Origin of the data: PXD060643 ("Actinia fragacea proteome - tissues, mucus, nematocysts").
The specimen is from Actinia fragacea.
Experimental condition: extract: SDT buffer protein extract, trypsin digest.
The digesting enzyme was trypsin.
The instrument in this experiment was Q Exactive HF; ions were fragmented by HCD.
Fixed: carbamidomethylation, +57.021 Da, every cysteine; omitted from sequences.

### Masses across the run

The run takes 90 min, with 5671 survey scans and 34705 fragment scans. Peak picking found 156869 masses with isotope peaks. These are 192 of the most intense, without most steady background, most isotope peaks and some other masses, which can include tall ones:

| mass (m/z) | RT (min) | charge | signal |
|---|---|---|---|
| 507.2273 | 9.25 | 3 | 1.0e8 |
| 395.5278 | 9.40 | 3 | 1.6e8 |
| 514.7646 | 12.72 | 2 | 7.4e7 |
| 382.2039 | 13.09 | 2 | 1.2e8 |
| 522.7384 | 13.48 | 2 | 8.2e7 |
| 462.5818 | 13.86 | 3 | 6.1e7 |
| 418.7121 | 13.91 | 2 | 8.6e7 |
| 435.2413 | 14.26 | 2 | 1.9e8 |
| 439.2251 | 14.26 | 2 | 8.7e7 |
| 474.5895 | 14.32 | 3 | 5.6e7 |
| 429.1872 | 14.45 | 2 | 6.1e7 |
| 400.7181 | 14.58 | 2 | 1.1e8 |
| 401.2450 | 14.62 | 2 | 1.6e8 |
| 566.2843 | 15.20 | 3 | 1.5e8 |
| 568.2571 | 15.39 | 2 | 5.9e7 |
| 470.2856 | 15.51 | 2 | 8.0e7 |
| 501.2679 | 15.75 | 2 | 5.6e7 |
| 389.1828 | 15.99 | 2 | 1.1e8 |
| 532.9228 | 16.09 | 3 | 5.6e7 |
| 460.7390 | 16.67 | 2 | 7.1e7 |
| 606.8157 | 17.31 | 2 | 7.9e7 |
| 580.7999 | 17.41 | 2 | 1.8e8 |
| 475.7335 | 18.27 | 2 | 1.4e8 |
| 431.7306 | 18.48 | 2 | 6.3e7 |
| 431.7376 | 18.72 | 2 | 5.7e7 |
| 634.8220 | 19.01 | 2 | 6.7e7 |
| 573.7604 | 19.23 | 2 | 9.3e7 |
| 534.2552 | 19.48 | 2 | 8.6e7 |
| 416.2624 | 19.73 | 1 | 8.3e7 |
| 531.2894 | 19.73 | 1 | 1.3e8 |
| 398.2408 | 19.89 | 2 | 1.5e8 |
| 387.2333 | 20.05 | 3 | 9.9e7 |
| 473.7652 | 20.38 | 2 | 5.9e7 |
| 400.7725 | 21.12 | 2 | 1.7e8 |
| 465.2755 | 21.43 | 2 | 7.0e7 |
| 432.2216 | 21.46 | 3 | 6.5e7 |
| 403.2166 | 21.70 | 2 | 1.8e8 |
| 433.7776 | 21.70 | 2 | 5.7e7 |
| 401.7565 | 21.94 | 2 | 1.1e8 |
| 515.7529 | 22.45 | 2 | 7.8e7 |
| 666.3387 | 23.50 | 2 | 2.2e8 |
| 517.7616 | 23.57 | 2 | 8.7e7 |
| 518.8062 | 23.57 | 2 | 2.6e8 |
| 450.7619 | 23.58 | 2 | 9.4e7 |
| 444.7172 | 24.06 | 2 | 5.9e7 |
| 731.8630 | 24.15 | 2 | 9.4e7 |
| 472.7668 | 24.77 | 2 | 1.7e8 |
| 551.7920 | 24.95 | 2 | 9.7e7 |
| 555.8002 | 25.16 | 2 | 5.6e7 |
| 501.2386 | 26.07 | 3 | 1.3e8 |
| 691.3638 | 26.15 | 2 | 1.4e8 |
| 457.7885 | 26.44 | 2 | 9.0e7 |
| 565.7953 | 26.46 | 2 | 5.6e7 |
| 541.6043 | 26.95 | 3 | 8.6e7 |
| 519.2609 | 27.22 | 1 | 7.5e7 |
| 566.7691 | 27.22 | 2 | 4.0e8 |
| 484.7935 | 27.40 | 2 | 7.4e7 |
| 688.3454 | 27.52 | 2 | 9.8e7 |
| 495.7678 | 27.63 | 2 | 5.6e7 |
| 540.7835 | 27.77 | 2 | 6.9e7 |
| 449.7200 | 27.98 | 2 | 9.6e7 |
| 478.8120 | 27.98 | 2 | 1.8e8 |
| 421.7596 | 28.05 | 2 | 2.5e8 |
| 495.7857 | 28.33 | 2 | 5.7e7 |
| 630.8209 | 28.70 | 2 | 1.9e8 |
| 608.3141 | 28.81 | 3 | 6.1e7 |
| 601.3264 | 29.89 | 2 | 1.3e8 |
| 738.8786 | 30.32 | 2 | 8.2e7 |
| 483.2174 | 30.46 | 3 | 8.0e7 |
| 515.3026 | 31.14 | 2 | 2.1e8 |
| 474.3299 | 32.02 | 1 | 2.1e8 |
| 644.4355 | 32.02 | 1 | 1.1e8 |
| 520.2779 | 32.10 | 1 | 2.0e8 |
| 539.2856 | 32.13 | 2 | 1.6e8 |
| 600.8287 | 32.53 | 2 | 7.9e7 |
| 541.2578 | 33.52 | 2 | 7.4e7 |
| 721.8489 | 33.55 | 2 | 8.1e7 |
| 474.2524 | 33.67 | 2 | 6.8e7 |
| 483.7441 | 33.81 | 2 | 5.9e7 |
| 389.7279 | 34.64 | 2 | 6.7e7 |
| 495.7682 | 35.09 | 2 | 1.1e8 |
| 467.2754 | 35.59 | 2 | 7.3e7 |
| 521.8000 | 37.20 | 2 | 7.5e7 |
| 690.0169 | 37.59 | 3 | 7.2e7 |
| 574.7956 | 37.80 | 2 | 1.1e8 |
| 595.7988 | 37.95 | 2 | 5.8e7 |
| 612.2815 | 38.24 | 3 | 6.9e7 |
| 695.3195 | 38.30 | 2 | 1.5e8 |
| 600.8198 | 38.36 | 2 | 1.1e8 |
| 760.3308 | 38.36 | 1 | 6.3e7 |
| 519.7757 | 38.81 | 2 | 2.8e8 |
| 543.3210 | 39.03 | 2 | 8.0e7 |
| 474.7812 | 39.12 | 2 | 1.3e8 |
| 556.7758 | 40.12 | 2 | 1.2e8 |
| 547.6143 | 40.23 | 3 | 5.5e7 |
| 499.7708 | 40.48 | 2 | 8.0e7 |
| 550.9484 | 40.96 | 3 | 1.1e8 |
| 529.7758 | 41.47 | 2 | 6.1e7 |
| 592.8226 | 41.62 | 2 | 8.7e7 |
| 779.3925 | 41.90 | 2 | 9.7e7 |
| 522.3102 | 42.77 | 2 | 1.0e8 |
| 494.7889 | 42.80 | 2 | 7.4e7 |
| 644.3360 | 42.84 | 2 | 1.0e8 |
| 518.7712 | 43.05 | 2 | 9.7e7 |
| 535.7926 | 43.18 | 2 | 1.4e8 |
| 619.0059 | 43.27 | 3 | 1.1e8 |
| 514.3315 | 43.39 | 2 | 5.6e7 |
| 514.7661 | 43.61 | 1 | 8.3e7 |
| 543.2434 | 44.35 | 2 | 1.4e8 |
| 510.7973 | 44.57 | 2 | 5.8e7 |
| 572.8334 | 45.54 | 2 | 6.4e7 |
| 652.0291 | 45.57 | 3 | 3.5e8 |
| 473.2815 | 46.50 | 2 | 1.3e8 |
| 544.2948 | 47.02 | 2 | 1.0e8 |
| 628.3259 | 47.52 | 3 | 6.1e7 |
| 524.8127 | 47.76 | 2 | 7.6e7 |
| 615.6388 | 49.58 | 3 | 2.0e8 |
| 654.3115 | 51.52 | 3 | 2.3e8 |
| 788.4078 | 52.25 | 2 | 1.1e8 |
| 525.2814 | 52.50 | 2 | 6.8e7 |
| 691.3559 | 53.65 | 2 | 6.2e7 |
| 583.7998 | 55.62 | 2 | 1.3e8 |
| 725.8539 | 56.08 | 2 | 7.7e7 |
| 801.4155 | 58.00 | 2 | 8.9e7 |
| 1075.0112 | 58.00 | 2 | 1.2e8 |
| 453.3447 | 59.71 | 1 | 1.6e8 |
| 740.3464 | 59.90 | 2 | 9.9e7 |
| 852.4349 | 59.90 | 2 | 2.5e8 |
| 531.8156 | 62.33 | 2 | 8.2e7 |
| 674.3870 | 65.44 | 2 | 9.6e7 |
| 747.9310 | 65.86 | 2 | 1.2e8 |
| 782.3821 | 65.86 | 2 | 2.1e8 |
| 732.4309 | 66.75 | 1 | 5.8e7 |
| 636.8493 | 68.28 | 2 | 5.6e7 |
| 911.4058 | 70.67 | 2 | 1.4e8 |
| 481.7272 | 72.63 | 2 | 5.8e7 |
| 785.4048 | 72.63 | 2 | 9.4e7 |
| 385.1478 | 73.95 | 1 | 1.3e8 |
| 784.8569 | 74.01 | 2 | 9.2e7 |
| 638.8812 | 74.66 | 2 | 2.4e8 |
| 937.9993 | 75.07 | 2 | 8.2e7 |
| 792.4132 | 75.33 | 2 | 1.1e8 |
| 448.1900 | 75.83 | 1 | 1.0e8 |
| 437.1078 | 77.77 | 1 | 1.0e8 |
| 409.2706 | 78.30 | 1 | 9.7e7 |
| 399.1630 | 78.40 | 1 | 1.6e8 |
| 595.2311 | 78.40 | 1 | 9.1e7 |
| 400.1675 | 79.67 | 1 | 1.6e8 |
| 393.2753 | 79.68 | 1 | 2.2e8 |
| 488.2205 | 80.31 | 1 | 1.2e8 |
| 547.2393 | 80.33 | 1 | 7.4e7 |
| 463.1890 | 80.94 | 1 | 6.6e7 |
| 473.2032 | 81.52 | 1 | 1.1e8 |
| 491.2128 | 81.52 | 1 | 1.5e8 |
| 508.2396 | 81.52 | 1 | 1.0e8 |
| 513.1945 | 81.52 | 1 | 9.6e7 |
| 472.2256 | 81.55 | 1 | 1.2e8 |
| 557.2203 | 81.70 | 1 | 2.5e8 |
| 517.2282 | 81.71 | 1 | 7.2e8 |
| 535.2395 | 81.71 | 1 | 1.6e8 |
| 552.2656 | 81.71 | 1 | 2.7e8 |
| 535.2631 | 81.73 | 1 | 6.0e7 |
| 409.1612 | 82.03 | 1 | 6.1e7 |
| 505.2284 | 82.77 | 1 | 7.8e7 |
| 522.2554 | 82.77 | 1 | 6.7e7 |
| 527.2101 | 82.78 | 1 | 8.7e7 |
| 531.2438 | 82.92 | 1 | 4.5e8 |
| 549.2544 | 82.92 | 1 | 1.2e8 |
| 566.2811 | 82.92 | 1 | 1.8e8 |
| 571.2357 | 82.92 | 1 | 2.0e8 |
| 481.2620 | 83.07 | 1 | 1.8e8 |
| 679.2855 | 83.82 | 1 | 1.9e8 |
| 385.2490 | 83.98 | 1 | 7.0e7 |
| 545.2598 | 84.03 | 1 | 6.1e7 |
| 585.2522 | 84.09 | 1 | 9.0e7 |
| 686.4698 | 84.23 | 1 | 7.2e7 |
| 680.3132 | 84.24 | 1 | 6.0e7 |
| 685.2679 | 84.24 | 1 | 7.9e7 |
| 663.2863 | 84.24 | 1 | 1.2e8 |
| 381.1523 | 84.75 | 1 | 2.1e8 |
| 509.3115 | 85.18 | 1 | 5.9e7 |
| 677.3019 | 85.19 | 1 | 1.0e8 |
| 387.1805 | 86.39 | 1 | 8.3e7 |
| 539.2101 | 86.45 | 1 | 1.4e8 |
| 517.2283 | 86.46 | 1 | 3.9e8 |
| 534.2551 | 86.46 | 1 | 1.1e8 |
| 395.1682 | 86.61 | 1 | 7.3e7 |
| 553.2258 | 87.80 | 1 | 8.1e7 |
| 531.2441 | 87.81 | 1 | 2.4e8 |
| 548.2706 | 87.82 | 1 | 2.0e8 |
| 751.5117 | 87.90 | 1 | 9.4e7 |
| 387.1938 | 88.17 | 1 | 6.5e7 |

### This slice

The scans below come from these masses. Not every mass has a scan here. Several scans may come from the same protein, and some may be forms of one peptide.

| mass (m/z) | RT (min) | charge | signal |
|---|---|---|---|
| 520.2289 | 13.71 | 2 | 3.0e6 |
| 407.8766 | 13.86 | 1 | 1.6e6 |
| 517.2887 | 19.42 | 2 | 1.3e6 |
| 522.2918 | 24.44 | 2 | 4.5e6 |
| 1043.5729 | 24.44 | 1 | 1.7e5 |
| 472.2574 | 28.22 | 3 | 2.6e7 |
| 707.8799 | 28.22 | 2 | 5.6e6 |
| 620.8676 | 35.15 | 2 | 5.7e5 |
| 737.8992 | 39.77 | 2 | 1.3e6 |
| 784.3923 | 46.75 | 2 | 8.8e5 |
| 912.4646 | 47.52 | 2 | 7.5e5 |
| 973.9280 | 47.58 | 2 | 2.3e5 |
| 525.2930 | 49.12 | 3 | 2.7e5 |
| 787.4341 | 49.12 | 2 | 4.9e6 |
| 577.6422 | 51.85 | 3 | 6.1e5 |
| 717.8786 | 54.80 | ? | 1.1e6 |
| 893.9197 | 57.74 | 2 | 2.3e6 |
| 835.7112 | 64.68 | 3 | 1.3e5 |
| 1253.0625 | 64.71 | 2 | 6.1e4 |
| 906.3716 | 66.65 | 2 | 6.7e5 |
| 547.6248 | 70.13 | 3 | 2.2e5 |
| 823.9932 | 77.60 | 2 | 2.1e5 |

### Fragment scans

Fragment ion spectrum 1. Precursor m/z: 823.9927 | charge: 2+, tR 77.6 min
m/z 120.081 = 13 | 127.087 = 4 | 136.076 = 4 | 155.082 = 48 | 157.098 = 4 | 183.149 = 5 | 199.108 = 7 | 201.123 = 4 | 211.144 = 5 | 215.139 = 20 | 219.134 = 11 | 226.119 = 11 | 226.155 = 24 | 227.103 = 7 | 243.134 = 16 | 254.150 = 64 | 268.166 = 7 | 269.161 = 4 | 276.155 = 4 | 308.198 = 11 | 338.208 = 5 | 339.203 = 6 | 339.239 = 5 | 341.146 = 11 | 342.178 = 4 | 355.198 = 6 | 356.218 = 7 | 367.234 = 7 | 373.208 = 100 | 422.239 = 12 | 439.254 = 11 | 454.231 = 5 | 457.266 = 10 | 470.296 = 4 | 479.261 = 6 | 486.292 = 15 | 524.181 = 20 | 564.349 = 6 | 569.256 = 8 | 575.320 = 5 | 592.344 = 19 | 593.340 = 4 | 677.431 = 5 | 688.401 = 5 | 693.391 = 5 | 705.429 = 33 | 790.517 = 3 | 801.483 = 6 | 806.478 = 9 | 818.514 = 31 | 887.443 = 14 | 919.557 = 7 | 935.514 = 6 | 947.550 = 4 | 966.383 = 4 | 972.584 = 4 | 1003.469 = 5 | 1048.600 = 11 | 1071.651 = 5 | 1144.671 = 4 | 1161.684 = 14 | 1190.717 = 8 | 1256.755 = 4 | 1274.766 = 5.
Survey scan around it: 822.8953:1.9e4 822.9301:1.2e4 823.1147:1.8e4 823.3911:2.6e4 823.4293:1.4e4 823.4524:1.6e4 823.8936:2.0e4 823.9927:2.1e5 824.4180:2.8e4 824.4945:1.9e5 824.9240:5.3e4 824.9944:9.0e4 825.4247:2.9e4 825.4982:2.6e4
Annotation:
219.134	y2
276.155	y3
373.208	y4
486.292	y5
1190.717	y12
243.134	b2
356.218	b3
457.266	b4
935.514	b9
1048.600	b10
1161.684	b11
1274.766	b12
201.123	y2-H2O
355.198	y4-H2O
338.208	b3-H2O
439.254	b4-H2O
1144.671	b11-NH3
1256.755	b12-H2O
215.139	a2
254.150	internal PGV
268.166	internal LPG
308.198	internal PPL
367.234	internal LPGV
422.239	internal PPLN
479.261	internal PPLNG
592.344	internal PPLNGL
Rank 1: ELITPPLNGLILPGVT
Probability correct: 0.99
Source protein: Branched-chain-amino-acid aminotransferase (LOC116306378, A0A6P8J2J0, Actinia tenebrosa)

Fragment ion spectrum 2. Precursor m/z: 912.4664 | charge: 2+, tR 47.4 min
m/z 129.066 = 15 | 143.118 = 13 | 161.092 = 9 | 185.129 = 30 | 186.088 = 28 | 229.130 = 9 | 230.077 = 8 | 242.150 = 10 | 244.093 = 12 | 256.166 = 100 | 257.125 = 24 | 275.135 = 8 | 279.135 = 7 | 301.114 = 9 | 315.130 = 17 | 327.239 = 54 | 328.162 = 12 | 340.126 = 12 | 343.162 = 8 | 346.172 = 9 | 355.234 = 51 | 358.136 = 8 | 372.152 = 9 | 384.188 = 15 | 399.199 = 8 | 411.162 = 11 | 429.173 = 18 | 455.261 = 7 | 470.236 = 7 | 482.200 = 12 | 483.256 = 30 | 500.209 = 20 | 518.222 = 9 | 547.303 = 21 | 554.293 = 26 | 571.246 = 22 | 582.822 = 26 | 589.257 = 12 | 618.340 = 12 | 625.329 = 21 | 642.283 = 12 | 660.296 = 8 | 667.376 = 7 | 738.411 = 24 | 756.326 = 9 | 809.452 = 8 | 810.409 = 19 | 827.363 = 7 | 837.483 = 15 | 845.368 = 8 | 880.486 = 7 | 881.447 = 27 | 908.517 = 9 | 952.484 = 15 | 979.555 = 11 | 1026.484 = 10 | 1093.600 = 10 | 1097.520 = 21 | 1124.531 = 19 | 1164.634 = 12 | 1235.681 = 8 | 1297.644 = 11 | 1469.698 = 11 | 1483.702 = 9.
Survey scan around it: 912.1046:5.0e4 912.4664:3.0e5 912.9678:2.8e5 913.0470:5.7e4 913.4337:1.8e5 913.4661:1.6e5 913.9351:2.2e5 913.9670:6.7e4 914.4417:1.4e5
Annotation:
161.092	y2
275.135	y4
346.172	y5
518.222	y7
589.257	y8
660.296	y9
845.368	y12
1469.698	y20
185.129	b2
256.166	b3
355.234	b4
667.376	b8
738.411	b9
837.483	b10
908.517	b11
979.555	b12
1093.600	b14
1164.634	b15
1235.681	b16
257.125	y4-H2O
500.209	y7-H2O
571.246	y8-H2O
642.283	y9-H2O
827.363	y12-H2O
327.239	a4
186.088	internal GGA
242.150	internal AAV
244.093	internal AGD
301.114	internal GDAG
315.130	internal AAGD
384.188	internal PTGGA
483.256	internal PTGGAV
Rank 1: LAAVPTGGAVAAGGAAAGDAGGAA
Probability correct: 0.99
Source protein: Large ribosomal subunit protein P2 (LOC116290375, A0A6P8HDX6, Actinia tenebrosa)

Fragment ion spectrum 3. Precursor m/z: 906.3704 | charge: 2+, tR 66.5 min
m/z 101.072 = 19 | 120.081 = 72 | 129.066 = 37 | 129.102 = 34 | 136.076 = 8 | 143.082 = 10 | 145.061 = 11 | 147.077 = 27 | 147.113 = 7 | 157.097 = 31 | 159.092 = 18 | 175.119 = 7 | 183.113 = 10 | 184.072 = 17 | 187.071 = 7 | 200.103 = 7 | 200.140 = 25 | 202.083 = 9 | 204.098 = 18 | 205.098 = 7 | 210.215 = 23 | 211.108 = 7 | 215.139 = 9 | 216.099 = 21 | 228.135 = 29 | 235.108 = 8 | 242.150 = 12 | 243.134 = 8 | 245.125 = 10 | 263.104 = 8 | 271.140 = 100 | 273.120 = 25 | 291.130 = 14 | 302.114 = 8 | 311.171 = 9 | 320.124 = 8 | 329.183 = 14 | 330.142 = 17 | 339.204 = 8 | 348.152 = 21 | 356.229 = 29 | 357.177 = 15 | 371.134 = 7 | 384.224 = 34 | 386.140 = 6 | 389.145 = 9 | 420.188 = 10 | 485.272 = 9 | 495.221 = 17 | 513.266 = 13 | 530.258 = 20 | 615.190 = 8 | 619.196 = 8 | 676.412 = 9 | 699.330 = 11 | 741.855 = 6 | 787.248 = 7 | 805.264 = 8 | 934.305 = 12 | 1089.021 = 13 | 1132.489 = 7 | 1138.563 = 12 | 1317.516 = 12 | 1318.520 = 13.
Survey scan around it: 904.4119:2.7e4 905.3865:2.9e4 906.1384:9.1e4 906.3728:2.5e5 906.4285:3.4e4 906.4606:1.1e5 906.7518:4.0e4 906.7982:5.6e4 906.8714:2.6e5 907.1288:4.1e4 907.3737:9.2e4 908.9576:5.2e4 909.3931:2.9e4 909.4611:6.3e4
Annotation:
147.077	y2
204.098	y3
291.130	y4
348.152	y5
495.221	y6
157.097	b2
271.140	b3
384.224	b4
513.266	b5
699.330	b7
1317.516	b12
129.066	y2-H2O
273.120	y4-H2O
330.142	y5-H2O
129.102	a2
356.229	a4
485.272	a5
145.061	internal GS
184.072	internal GSG-H2O
187.071	internal EG
200.140	internal NI-CO
202.083	internal GSG
205.098	internal FG
215.139	internal IE-CO
216.099	internal SGA
228.135	internal NI
235.108	internal DF-CO
243.134	internal IE
263.104	internal DF
302.114	internal WD
320.124	internal DFG
357.177	internal NIE
371.134	internal DSW-H2O
389.145	internal DSW
120.081	imm. F
159.092	imm. W
1318.520	b12 13C
Rank 1: GVNIEGEDDSWDFGSGAG
Probability correct: 0.99
Source protein: S-formylglutathione hydrolase (LOC116303122, A0A6P8IPS6, Actinia tenebrosa)

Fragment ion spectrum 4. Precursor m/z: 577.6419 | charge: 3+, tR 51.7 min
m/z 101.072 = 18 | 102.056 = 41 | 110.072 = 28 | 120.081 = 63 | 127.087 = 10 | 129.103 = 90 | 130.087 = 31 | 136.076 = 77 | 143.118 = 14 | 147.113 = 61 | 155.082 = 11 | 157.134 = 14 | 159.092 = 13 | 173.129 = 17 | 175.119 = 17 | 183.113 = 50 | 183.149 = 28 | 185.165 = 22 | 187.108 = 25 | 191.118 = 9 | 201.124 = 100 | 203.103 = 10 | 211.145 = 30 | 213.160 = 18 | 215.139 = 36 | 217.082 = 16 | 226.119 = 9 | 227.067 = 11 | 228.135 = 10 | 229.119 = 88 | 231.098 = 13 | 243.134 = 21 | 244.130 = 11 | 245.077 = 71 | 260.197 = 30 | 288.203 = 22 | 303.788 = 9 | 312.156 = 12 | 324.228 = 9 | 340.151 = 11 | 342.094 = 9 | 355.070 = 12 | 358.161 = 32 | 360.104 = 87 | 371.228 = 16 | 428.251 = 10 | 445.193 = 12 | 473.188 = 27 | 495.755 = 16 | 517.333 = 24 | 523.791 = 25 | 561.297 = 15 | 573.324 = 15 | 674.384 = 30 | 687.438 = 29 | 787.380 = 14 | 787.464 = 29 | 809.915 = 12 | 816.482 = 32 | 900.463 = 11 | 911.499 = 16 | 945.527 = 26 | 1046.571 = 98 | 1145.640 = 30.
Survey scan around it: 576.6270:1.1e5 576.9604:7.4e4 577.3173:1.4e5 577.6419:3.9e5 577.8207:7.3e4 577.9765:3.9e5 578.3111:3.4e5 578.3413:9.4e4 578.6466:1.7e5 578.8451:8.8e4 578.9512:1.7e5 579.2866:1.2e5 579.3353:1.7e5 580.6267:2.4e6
Annotation:
147.113	y1
260.197	y2
517.333	y4
687.438	y6
816.482	y7
945.527	y8
1046.571	y9
523.791	y9++
1145.640	y10
573.324	y10++
229.119	b2
358.161	b3
473.188	b4
129.103	y1-H2O
130.087	y1-NH3
371.228	y3-H2O
340.151	b3-H2O
201.124	a2
445.193	a4
342.094	internal DED-H2O
360.104	internal DED
428.251	internal EGLK
102.056	imm. E
Rank 1: LDEDLVTEEGLKELK
Probability correct: 0.99
Source protein: protein-serine/threonine phosphatase (LOC116293605, A0A6P8HKL3, Actinia tenebrosa)

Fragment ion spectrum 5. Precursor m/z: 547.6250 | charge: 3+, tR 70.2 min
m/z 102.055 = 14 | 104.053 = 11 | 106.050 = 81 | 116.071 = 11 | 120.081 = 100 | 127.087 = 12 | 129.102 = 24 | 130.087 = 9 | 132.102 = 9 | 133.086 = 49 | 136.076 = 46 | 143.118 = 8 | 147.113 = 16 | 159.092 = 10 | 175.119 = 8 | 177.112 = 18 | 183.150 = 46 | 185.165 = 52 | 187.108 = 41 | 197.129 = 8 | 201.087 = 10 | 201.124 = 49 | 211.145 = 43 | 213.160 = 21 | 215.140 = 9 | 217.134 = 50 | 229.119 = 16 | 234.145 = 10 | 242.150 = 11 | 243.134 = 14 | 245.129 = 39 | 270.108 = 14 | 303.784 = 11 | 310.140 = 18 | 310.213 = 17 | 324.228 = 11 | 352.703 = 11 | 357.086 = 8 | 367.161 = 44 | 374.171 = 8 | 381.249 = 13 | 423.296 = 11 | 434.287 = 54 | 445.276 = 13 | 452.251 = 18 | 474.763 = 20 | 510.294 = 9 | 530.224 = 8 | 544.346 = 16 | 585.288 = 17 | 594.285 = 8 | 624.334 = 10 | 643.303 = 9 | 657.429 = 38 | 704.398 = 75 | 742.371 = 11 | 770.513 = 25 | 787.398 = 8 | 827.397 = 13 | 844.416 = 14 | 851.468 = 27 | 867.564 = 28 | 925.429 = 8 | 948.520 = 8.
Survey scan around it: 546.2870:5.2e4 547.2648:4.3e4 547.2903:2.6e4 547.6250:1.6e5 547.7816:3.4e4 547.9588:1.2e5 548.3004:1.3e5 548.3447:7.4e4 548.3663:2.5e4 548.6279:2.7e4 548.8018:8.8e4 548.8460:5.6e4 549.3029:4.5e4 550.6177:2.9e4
Annotation: -
Rank 1: no peptide assigned
Several fragments fit a peptide of similar m/z: DLPLLVLANK [z=2] - y1 147.113, b2 229.119, y4 445.276, y5 544.346, y6 657.429, y7 770.513, y8 867.564

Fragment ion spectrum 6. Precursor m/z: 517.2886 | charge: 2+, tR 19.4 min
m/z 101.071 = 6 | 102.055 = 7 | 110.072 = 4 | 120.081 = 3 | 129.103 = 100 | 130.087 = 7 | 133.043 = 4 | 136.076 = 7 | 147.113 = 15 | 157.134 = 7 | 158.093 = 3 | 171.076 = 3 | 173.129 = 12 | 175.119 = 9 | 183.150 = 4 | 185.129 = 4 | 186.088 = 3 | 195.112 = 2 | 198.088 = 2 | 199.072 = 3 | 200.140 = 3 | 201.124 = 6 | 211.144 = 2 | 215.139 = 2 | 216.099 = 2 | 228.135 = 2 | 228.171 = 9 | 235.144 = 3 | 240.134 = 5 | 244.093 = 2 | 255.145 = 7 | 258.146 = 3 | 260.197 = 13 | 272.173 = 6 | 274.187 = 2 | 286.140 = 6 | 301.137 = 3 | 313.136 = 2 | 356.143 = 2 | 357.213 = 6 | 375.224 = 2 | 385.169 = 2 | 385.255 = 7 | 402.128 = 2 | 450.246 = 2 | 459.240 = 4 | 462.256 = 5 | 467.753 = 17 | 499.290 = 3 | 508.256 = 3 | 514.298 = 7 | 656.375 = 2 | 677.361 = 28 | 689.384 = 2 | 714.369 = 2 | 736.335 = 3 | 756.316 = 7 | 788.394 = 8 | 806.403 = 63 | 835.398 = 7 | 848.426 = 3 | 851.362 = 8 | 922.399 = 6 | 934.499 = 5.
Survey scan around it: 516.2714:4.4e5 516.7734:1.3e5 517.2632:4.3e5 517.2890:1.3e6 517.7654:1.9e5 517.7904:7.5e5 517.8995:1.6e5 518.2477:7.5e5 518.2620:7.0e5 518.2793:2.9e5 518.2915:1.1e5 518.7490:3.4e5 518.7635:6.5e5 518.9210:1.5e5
Annotation:
175.119	y1
272.173	y2
385.255	y3
514.298	y4
677.361	y5
806.403	y6
934.499	y7
467.753	y7++
228.171	b2
357.213	b3
158.093	y1-NH3
255.145	y2-NH3
788.394	y6-H2O
459.240	y7-NH3++
211.144	b2-NH3
102.055	imm. E
136.076	imm. Y
Rank 1: VKEYELPR
Probability correct: 0.99
Source protein: Large ribosomal subunit protein uL5 (LOC116292139, A0A6P8HRE4, Actinia tenebrosa)

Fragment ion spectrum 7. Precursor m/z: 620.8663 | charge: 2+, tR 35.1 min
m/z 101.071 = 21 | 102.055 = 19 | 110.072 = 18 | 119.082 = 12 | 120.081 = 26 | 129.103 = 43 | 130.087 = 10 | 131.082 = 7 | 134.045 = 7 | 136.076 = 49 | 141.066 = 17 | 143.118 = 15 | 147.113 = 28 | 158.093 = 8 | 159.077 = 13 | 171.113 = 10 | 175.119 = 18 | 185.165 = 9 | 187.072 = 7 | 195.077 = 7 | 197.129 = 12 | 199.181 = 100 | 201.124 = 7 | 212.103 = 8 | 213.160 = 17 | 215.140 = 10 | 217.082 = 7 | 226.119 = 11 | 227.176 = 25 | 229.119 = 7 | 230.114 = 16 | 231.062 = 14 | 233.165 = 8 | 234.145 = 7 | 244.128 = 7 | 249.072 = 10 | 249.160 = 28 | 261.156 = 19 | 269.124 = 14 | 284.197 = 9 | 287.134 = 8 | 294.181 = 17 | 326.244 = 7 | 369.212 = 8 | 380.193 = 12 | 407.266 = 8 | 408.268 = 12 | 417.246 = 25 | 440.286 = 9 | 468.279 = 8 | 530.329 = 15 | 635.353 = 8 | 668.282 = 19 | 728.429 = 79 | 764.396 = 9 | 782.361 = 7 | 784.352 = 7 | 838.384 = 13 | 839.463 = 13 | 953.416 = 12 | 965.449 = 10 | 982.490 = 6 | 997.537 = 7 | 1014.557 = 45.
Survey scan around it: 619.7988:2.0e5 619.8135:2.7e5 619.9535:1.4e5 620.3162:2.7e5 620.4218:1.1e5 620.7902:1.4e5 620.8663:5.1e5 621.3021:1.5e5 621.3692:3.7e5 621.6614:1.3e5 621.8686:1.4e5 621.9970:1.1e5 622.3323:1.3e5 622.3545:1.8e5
Annotation:
147.113	y1
261.156	y2
417.246	y4
530.329	y5
728.429	y7
1014.557	y10
227.176	b2
284.197	b3
129.103	y1-H2O
130.087	y1-NH3
244.128	y2-NH3
839.463	y8-NH3
997.537	y10-NH3
199.181	a2
269.124	internal GTQ-H2O
287.134	internal GTQ
369.212	internal PTLG
468.279	internal PTLGV
101.071	imm. Q
Rank 1: LIGTQPTLGVNK
Probability correct: 0.99
Source protein: Branched-chain-amino-acid aminotransferase (LOC116306378, A0A6P8J2J0, Actinia tenebrosa)

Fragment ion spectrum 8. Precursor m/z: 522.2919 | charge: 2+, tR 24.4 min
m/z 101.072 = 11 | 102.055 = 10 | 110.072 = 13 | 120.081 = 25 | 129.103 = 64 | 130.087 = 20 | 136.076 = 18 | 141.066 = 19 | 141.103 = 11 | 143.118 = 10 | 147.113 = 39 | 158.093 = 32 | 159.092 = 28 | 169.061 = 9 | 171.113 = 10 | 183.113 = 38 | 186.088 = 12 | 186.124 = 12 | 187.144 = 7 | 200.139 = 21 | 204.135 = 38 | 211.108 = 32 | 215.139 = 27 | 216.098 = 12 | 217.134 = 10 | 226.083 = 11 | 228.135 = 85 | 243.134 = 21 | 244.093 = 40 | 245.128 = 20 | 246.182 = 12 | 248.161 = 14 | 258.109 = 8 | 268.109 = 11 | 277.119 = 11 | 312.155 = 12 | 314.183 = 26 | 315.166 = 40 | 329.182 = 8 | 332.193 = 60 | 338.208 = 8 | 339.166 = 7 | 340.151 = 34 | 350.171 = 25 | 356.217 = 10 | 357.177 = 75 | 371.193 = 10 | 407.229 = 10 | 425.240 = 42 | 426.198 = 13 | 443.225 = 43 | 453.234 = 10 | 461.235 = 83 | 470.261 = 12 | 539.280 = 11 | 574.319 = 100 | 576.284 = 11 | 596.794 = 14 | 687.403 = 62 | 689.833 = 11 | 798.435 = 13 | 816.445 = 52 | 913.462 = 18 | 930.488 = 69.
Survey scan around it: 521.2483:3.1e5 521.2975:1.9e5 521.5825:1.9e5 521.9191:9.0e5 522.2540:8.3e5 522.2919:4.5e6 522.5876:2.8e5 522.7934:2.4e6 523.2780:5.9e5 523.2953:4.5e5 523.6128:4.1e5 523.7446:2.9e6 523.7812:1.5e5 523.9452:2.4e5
Annotation:
147.113	y1
204.135	y2
332.193	y3
461.235	y4
574.319	y5
687.403	y6
816.445	y7
930.488	y8
228.135	b2
357.177	b3
470.261	b4
129.103	y1-H2O
130.087	y1-NH3
186.124	y2-H2O
314.183	y3-H2O
315.166	y3-NH3
443.225	y4-H2O
798.435	y7-H2O
913.462	y8-NH3
211.108	b2-NH3
339.166	b3-H2O
340.151	b3-NH3
453.234	b4-NH3
200.139	a2
329.182	a3
158.093	internal QG-CO
186.088	internal QG
215.139	internal EL-CO
216.098	internal NE-CO
226.083	internal NE-H2O
243.134	internal EL
244.093	internal NE
258.109	internal EQ
338.208	internal ELI-H2O
356.217	internal ELI
371.193	internal IEQ
101.072	imm. Q
102.055	imm. E
Rank 1: INELIEQGK
Probability correct: 0.99
Source protein: Large ribosomal subunit protein P2 (LOC116290375, A0A6P8HDX6, Actinia tenebrosa)

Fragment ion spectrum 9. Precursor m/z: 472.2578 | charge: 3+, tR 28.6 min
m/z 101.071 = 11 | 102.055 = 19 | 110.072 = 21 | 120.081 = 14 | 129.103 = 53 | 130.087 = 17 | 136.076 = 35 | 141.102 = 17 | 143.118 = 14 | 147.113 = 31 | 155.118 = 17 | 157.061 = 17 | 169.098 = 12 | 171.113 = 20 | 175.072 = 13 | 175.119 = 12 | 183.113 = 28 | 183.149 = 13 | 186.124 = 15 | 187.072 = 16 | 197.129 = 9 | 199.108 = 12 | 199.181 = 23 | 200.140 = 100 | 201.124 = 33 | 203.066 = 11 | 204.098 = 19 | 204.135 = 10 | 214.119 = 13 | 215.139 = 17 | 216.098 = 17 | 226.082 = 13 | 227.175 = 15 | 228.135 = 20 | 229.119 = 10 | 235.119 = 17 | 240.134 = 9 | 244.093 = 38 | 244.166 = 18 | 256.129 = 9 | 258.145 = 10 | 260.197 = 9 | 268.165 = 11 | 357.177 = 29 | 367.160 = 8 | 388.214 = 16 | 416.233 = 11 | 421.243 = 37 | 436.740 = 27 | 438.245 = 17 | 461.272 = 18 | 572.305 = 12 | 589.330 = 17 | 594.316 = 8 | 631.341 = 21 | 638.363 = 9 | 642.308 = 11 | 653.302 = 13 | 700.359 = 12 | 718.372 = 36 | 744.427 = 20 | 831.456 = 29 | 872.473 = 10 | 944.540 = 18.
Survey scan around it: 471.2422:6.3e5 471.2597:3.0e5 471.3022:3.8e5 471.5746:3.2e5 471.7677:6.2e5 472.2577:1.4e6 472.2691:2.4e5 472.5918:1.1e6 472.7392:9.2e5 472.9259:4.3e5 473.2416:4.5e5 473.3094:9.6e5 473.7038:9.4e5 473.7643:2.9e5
Annotation:
147.113	y1
461.272	y4
589.330	y5
718.372	y6
831.456	y7
416.233	y7++
944.540	y8
594.316	y10++
228.135	b2
129.103	y1-H2O
130.087	y1-NH3
258.145	y2-H2O
572.305	y5-NH3
700.359	y6-H2O
200.140	a2
357.177	internal INE
101.071	imm. Q
102.055	imm. E
Rank 1: NINELIEQGKEK
Probability correct: 0.99
Source protein: Large ribosomal subunit protein P2 (LOC116290375, A0A6P8HDX6, Actinia tenebrosa)

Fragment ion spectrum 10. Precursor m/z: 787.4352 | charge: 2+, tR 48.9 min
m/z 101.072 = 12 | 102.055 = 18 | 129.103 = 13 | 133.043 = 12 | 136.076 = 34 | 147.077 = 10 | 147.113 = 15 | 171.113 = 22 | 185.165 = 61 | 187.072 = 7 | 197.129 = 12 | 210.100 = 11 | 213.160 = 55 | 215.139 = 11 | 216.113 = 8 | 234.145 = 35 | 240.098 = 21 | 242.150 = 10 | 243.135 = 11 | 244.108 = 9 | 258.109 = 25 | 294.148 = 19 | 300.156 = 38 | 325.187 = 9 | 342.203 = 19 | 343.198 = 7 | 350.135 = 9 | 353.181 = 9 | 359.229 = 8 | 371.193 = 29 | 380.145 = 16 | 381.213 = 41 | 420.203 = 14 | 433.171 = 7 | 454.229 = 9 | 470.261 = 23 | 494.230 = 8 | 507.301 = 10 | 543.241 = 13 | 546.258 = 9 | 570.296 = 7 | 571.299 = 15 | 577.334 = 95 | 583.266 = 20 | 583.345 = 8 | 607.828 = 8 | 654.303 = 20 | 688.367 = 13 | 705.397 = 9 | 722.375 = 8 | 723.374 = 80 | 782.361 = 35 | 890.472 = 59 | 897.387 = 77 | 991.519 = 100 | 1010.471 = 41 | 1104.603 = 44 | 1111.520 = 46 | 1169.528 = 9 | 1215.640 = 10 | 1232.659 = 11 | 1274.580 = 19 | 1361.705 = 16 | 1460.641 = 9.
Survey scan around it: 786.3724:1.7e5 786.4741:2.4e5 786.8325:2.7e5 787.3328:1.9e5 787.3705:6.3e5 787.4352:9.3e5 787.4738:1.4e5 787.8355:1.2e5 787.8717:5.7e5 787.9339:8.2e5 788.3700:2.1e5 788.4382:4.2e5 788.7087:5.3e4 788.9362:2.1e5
Annotation:
147.113	y1
234.145	y2
381.213	y3
577.334	y5
705.397	y6
890.472	y8
991.519	y9
1104.603	y10
1232.659	y11
1361.705	y12
213.160	b2
342.203	b3
470.261	b4
583.345	b5
129.103	y1-H2O
688.367	y6-NH3
1215.640	y11-NH3
607.828	y11-H2O++
185.165	a2
197.129	internal PV
215.139	internal LT
240.098	internal EQ-H2O
242.150	internal QL
243.135	internal LE
258.109	internal EQ
325.187	internal QPV
343.198	internal QLT
353.181	internal LEQ-H2O
371.193	internal LEQ
101.072	imm. Q
102.055	imm. E
Rank 1: VLEQLTGQQPVFSK
Probability correct: 0.99
Source protein: Large ribosomal subunit protein uL5 (LOC116292139, A0A6P8HRE4, Actinia tenebrosa)
Looks chimeric with: LGEYTIDQAYGGMR [z=2] - b2 171.113, b3 300.156, y4 420.203, y5 583.266, y6 654.303, y7 782.361, y8 897.387, y9 1010.471, y10 1111.520, y11 1274.580, y13 1460.641

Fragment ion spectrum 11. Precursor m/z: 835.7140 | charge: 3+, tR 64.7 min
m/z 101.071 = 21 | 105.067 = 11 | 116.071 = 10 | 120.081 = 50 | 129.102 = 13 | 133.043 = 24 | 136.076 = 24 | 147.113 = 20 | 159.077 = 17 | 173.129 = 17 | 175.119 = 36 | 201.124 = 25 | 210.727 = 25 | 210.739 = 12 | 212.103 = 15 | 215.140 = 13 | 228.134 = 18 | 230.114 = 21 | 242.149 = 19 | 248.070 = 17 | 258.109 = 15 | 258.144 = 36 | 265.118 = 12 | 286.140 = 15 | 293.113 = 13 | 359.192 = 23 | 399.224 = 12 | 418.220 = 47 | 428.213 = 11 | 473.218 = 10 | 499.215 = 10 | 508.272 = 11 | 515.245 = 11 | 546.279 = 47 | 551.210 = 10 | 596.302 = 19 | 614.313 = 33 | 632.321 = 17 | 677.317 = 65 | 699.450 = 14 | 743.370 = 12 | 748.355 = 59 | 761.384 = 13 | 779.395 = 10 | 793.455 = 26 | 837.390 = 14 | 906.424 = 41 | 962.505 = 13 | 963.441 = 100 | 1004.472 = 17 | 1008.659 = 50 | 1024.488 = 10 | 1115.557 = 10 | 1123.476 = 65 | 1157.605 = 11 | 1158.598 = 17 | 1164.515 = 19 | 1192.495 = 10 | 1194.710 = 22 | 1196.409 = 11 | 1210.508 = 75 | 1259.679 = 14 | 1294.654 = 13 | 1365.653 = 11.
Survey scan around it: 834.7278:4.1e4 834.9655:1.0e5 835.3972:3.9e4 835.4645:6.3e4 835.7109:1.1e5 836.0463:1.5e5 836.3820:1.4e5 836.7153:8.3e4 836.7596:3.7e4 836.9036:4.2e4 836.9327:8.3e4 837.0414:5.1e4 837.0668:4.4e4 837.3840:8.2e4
Annotation:
175.119	y1
418.220	y3
546.279	y4
677.317	y5
748.355	y6
906.424	y8
963.441	y9
1123.476	y10
1210.508	y11
159.077	b2
258.144	b3
359.192	b4
632.321	b7
779.395	b8
473.218	y9-H2O++
1192.495	y11-H2O
428.213	b5-H2O
515.245	b6-H2O
614.313	b7-H2O
761.384	b8-H2O
1164.515	b12-H2O
173.129	internal VT-CO
201.124	internal VT
212.103	internal ASA-H2O
230.114	internal ASA
248.070	internal SC
101.071	imm. Q
120.081	imm. F
133.043	imm. C(cam)
Rank 1: TGVTSSVFSNDSLSCGASAMQGWR
Probability correct: 0.99
Source protein: protein-serine/threonine phosphatase (LOC116293605, A0A6P8HKL3, Actinia tenebrosa)

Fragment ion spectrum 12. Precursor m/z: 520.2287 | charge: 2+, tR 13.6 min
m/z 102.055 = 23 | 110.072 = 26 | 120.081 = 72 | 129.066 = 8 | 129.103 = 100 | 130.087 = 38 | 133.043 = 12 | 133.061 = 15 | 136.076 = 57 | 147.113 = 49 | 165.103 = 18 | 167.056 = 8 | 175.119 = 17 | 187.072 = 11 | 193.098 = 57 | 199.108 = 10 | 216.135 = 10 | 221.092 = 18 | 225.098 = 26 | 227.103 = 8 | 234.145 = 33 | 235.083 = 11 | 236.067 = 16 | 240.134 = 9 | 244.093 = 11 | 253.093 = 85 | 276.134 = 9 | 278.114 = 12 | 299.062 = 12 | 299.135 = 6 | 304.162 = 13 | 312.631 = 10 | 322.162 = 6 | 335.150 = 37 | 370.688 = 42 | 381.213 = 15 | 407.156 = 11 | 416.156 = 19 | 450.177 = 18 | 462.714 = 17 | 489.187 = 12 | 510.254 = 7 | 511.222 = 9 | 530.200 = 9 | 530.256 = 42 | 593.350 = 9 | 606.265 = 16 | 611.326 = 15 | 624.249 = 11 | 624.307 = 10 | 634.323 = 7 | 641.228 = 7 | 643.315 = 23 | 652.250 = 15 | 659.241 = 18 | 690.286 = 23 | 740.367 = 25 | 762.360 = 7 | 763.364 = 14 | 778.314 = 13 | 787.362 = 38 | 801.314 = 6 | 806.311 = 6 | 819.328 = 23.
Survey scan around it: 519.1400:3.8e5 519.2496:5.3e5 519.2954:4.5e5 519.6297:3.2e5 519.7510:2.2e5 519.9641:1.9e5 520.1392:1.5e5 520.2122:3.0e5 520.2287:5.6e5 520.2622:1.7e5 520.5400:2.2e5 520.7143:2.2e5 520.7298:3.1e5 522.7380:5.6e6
Annotation:
147.113	y1
234.145	y2
381.213	y3
510.254	y4
787.362	y6
462.714	y7++
253.093	b2
416.156	b3
530.200	b4
659.241	b5
806.311	b6
129.103	y1-H2O
130.087	y1-NH3
216.135	y2-H2O
235.083	b2-H2O
641.228	b5-H2O
225.098	a2
778.314	a6
511.222	p-H2O++
244.093	internal NE
278.114	internal YN
407.156	internal YNE
102.055	imm. E
110.072	imm. H
120.081	imm. F
136.076	imm. Y
Rank 1: DHYNEFSK
Probability correct: 0.99
Source protein: Protein phosphatase inhibitor 2-like (LOC116294811, A0A6P8I0D8, Actinia tenebrosa)

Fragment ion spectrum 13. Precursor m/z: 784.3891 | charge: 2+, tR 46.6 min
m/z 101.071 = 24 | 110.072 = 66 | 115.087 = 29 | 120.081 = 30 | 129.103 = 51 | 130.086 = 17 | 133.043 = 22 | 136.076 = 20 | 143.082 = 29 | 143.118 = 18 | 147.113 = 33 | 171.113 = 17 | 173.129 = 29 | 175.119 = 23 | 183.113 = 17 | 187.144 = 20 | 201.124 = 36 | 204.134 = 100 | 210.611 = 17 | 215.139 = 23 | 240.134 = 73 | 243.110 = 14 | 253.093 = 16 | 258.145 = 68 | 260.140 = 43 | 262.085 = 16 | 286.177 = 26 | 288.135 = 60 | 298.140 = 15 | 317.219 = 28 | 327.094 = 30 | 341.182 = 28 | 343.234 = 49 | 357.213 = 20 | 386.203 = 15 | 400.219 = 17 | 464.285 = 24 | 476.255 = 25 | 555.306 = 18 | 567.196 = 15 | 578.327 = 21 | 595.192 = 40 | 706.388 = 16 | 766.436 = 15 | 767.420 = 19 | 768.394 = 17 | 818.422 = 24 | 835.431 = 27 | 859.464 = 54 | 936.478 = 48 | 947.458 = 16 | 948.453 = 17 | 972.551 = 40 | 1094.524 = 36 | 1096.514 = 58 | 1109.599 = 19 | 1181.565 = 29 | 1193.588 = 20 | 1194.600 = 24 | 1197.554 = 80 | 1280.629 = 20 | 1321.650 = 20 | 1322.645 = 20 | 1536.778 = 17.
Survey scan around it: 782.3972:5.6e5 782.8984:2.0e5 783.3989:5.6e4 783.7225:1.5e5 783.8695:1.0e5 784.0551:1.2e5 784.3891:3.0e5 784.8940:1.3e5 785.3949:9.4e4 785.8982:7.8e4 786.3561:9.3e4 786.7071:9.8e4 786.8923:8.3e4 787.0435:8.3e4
Annotation:
147.113	y1
204.134	y2
317.219	y3
464.285	y4
578.327	y5
706.388	y6
835.431	y7
936.478	y8
1096.514	y9
1197.554	y10
201.124	b2
258.145	b3
129.103	y1-H2O
130.086	y1-NH3
183.113	b2-H2O
240.134	b3-H2O
173.129	a2
101.071	imm. Q
120.081	imm. F
133.043	imm. C(cam)
Rank 1: LSGLTCTEQNFIGK
Probability correct: 0.90
Source protein: S-formylglutathione hydrolase (LOC116303122, A0A6P8IPS6, Actinia tenebrosa)

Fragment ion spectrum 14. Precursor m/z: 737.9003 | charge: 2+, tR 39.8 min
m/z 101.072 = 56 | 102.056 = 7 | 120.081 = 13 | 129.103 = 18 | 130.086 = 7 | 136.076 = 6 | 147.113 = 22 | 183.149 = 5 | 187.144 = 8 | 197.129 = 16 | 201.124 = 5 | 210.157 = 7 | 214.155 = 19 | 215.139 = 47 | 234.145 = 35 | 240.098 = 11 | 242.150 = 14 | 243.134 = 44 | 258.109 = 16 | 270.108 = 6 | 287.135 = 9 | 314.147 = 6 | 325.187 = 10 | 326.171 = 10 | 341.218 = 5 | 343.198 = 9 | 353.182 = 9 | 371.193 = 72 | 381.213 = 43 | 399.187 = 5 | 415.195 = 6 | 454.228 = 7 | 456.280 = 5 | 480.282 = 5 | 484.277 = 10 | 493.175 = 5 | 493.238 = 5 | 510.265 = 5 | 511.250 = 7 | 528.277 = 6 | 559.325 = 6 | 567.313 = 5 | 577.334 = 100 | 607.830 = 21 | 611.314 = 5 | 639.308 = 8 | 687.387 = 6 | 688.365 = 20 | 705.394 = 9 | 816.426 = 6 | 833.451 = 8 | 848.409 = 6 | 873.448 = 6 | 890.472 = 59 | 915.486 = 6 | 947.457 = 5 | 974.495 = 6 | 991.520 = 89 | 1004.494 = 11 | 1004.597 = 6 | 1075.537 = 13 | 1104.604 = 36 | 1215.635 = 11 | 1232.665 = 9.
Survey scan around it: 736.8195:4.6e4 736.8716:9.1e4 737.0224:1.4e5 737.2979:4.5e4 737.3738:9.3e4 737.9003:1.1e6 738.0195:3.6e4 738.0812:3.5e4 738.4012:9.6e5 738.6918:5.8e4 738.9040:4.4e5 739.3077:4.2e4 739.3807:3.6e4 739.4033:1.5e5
Relative to scan 10, the neutral mass is about 99.07 Da lighter. The peaks in common include scan 10's y2, y3, y5, y6, y8, y9, y10 and y11. Moved by the same mass: scan 10's b3 to 243.134 (b2 here), b4 to 371.193 (b3 here), b5 to 484.277 (b4 here).
Annotation:
147.113	y1
234.145	y2
381.213	y3
480.282	y4
577.334	y5
705.394	y6
833.451	y7
890.472	y8
991.520	y9
1104.604	y10
1232.665	y11
243.134	b2
371.193	b3
484.277	b4
129.103	y1-H2O
130.086	y1-NH3
559.325	y5-H2O
687.387	y6-H2O
688.365	y6-NH3
816.426	y7-NH3
873.448	y8-NH3
974.495	y9-NH3
1215.635	y11-NH3
607.830	y11-H2O++
353.182	b3-H2O
567.313	b5-H2O
215.139	a2
343.198	a3
456.280	a4
197.129	internal PV
214.155	internal QL-CO
240.098	internal EQ-H2O
242.150	internal QL
258.109	internal EQ
287.135	internal TGQ
314.147	internal GQQ
325.187	internal QPV
415.195	internal TGQQ
101.072	imm. Q
102.056	imm. E
120.081	imm. F
Rank 1: LEQLTGQQPVFSK
Probability correct: 0.99
Source protein: Large ribosomal subunit protein uL5 (LOC116292139, A0A6P8HRE4, Actinia tenebrosa)

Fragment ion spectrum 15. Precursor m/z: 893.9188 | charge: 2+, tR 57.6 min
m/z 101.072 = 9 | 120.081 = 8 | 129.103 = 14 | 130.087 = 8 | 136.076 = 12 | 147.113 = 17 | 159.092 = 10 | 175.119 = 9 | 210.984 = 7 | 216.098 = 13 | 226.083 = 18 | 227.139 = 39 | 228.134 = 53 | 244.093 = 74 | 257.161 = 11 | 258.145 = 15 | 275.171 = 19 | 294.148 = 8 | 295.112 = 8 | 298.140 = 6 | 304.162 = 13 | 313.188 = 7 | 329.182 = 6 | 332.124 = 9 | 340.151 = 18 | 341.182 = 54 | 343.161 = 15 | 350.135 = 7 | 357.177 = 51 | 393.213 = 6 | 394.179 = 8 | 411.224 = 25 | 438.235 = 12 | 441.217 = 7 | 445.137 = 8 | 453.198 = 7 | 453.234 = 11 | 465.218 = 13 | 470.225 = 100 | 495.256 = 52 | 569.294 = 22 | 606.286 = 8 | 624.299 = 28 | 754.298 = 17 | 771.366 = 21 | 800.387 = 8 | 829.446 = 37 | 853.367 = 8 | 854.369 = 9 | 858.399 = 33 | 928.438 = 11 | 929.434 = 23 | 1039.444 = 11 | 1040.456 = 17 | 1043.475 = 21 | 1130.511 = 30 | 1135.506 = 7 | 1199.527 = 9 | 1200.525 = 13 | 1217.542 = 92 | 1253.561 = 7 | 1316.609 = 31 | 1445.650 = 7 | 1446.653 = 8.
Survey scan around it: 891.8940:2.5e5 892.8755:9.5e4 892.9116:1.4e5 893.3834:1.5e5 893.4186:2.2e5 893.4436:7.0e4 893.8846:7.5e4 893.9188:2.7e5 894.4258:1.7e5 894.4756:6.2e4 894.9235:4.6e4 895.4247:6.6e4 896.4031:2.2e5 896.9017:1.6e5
Annotation:
147.113	y1
275.171	y2
438.235	y3
495.256	y4
624.299	y5
771.366	y6
465.218	y8++
1043.475	y9
1130.511	y10
1217.542	y11
1316.609	y12
1445.650	y13
228.134	b2
858.399	b8
929.434	b9
129.103	y1-H2O
130.087	y1-NH3
257.161	y2-H2O
258.145	y2-NH3
606.286	y5-H2O
1199.527	y11-H2O
1200.525	y11-NH3
216.098	internal NE-CO
226.083	internal NE-H2O
244.093	internal NE
332.124	internal EGY-H2O
343.161	internal NEV
350.135	internal EGY
357.177	internal LNE
101.072	imm. Q
120.081	imm. F
136.076	imm. Y
1446.653	y13 13C
Rank 1: [Carbamyl]-ALNEVSSNASFEGYQK
Probability correct: 0.80
Source protein: S-formylglutathione hydrolase (LOC116303122, A0A6P8IPS6, Actinia tenebrosa), if the peptide is right

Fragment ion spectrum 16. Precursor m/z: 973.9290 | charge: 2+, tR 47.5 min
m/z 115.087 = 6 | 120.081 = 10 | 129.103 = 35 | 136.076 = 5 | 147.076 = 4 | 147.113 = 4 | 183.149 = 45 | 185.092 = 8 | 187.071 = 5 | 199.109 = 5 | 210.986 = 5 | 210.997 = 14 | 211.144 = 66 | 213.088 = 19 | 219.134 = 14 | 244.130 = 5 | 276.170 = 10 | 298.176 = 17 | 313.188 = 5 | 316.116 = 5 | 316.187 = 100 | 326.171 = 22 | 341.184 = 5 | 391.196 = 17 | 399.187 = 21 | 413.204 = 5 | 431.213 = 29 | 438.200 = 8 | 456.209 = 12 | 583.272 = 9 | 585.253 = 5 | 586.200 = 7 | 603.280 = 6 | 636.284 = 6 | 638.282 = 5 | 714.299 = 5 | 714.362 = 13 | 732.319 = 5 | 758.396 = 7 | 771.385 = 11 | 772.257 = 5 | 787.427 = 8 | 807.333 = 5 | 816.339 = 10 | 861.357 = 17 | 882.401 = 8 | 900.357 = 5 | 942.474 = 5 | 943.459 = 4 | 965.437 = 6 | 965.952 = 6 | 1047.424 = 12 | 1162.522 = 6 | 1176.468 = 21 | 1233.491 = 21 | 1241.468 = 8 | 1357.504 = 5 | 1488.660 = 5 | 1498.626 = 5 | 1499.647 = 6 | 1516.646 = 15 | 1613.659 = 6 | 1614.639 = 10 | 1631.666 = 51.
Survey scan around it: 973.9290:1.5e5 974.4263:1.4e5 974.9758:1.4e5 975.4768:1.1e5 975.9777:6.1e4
Annotation:
219.134	y2
316.187	y3
431.213	y4
714.362	y7
771.385	y8
276.170	b2
391.196	b3
603.280	b5
732.319	b6
861.357	b7
1047.424	b9
1176.468	b10
1233.491	b11
1516.646	b14
1631.666	b15
816.339	b15++
298.176	y3-H2O
413.204	y4-H2O
1498.626	b14-H2O
1613.659	b15-H2O
1614.639	b15-NH3
807.333	b15-H2O++
183.149	internal PL-CO
185.092	internal PS
187.071	internal EG
211.144	internal PL
213.088	internal DP
244.130	internal KD
316.116	internal EEG
326.171	internal DPL
341.184	internal KDP
399.187	internal PSVD
456.209	internal KDPD
120.081	imm. F
Rank 1: FKDPDEEGEEGPSVDPLS
Probability correct: 0.99
Source protein: Protein phosphatase inhibitor 2-like (LOC116294811, A0A6P8I0D8, Actinia tenebrosa)

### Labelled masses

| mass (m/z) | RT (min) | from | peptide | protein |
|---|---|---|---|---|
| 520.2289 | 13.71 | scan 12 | DHYNEFSK | Protein phosphatase inhibitor 2-like (A0A6P8I0D8) |
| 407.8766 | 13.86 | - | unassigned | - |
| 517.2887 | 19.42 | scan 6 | VKEYELPR | Large ribosomal subunit protein uL5 (A0A6P8HRE4) |
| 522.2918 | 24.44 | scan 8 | INELIEQGK | Large ribosomal subunit protein P2 (A0A6P8HDX6) |
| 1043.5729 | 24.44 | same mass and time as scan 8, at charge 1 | INELIEQGK | Large ribosomal subunit protein P2 (A0A6P8HDX6) |
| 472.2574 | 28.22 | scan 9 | NINELIEQGKEK | Large ribosomal subunit protein P2 (A0A6P8HDX6) |
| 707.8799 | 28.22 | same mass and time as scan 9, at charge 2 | NINELIEQGKEK | Large ribosomal subunit protein P2 (A0A6P8HDX6) |
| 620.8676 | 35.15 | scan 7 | LIGTQPTLGVNK | Branched-chain-amino-acid aminotransferase (A0A6P8J2J0) |
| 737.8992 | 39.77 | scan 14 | LEQLTGQQPVFSK | Large ribosomal subunit protein uL5 (A0A6P8HRE4) |
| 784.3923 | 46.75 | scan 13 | LSGLTCTEQNFIGK | S-formylglutathione hydrolase (A0A6P8IPS6) |
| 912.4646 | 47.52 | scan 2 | LAAVPTGGAVAAGGAAAGDAGGAA | Large ribosomal subunit protein P2 (A0A6P8HDX6) |
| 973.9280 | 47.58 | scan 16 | FKDPDEEGEEGPSVDPLS | Protein phosphatase inhibitor 2-like (A0A6P8I0D8) |
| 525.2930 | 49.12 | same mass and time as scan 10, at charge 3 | VLEQLTGQQPVFSK | Large ribosomal subunit protein uL5 (A0A6P8HRE4) |
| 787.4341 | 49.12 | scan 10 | VLEQLTGQQPVFSK | Large ribosomal subunit protein uL5 (A0A6P8HRE4) |
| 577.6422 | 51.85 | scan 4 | LDEDLVTEEGLKELK | protein-serine/threonine phosphatase (A0A6P8HKL3) |
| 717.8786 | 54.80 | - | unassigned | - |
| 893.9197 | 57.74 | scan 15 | [Carbamyl]-ALNEVSSNASFEGYQK (uncertain) | S-formylglutathione hydrolase (A0A6P8IPS6), if the peptide is right |
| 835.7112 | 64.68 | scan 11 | TGVTSSVFSNDSLSCGASAMQGWR | protein-serine/threonine phosphatase (A0A6P8HKL3) |
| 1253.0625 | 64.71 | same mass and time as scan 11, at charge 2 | TGVTSSVFSNDSLSCGASAMQGWR | protein-serine/threonine phosphatase (A0A6P8HKL3) |
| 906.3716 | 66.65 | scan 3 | GVNIEGEDDSWDFGSGAG | S-formylglutathione hydrolase (A0A6P8IPS6) |
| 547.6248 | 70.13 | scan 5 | unassigned | - |
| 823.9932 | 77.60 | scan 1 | ELITPPLNGLILPGVT | Branched-chain-amino-acid aminotransferase (A0A6P8J2J0) |

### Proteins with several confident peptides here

- Scans 1 and 7: 2 peptides of Branched-chain-amino-acid aminotransferase (LOC116306378, A0A6P8J2J0, Actinia tenebrosa). These scans cover residues 69-80 and 178-193 of its 232 residues.
- Scans 2, 8 and 9: 3 peptides of Large ribosomal subunit protein P2 (LOC116290375, A0A6P8HDX6, Actinia tenebrosa). These scans cover residues 50-85 of its 112 residues.
- Scans 3 and 13: 2 peptides of S-formylglutathione hydrolase (LOC116303122, A0A6P8IPS6, Actinia tenebrosa). These scans cover residues 51-64 and 87-104 of its 281 residues. Scan 15 may belong here too.
- Scans 4 and 11: 2 peptides of protein-serine/threonine phosphatase (LOC116293605, A0A6P8HKL3, Actinia tenebrosa). These scans cover residues 10-33 and 98-112 of its 501 residues.
- Scans 6, 10 and 14: 3 peptides of Large ribosomal subunit protein uL5 (LOC116292139, A0A6P8HRE4, Actinia tenebrosa). These scans cover residues 37-50 and 87-94 of its 175 residues.
- Scans 12 and 16: 2 peptides of Protein phosphatase inhibitor 2-like (LOC116294811, A0A6P8I0D8, Actinia tenebrosa). These scans cover residues 71-88 and 147-154 of its 187 residues.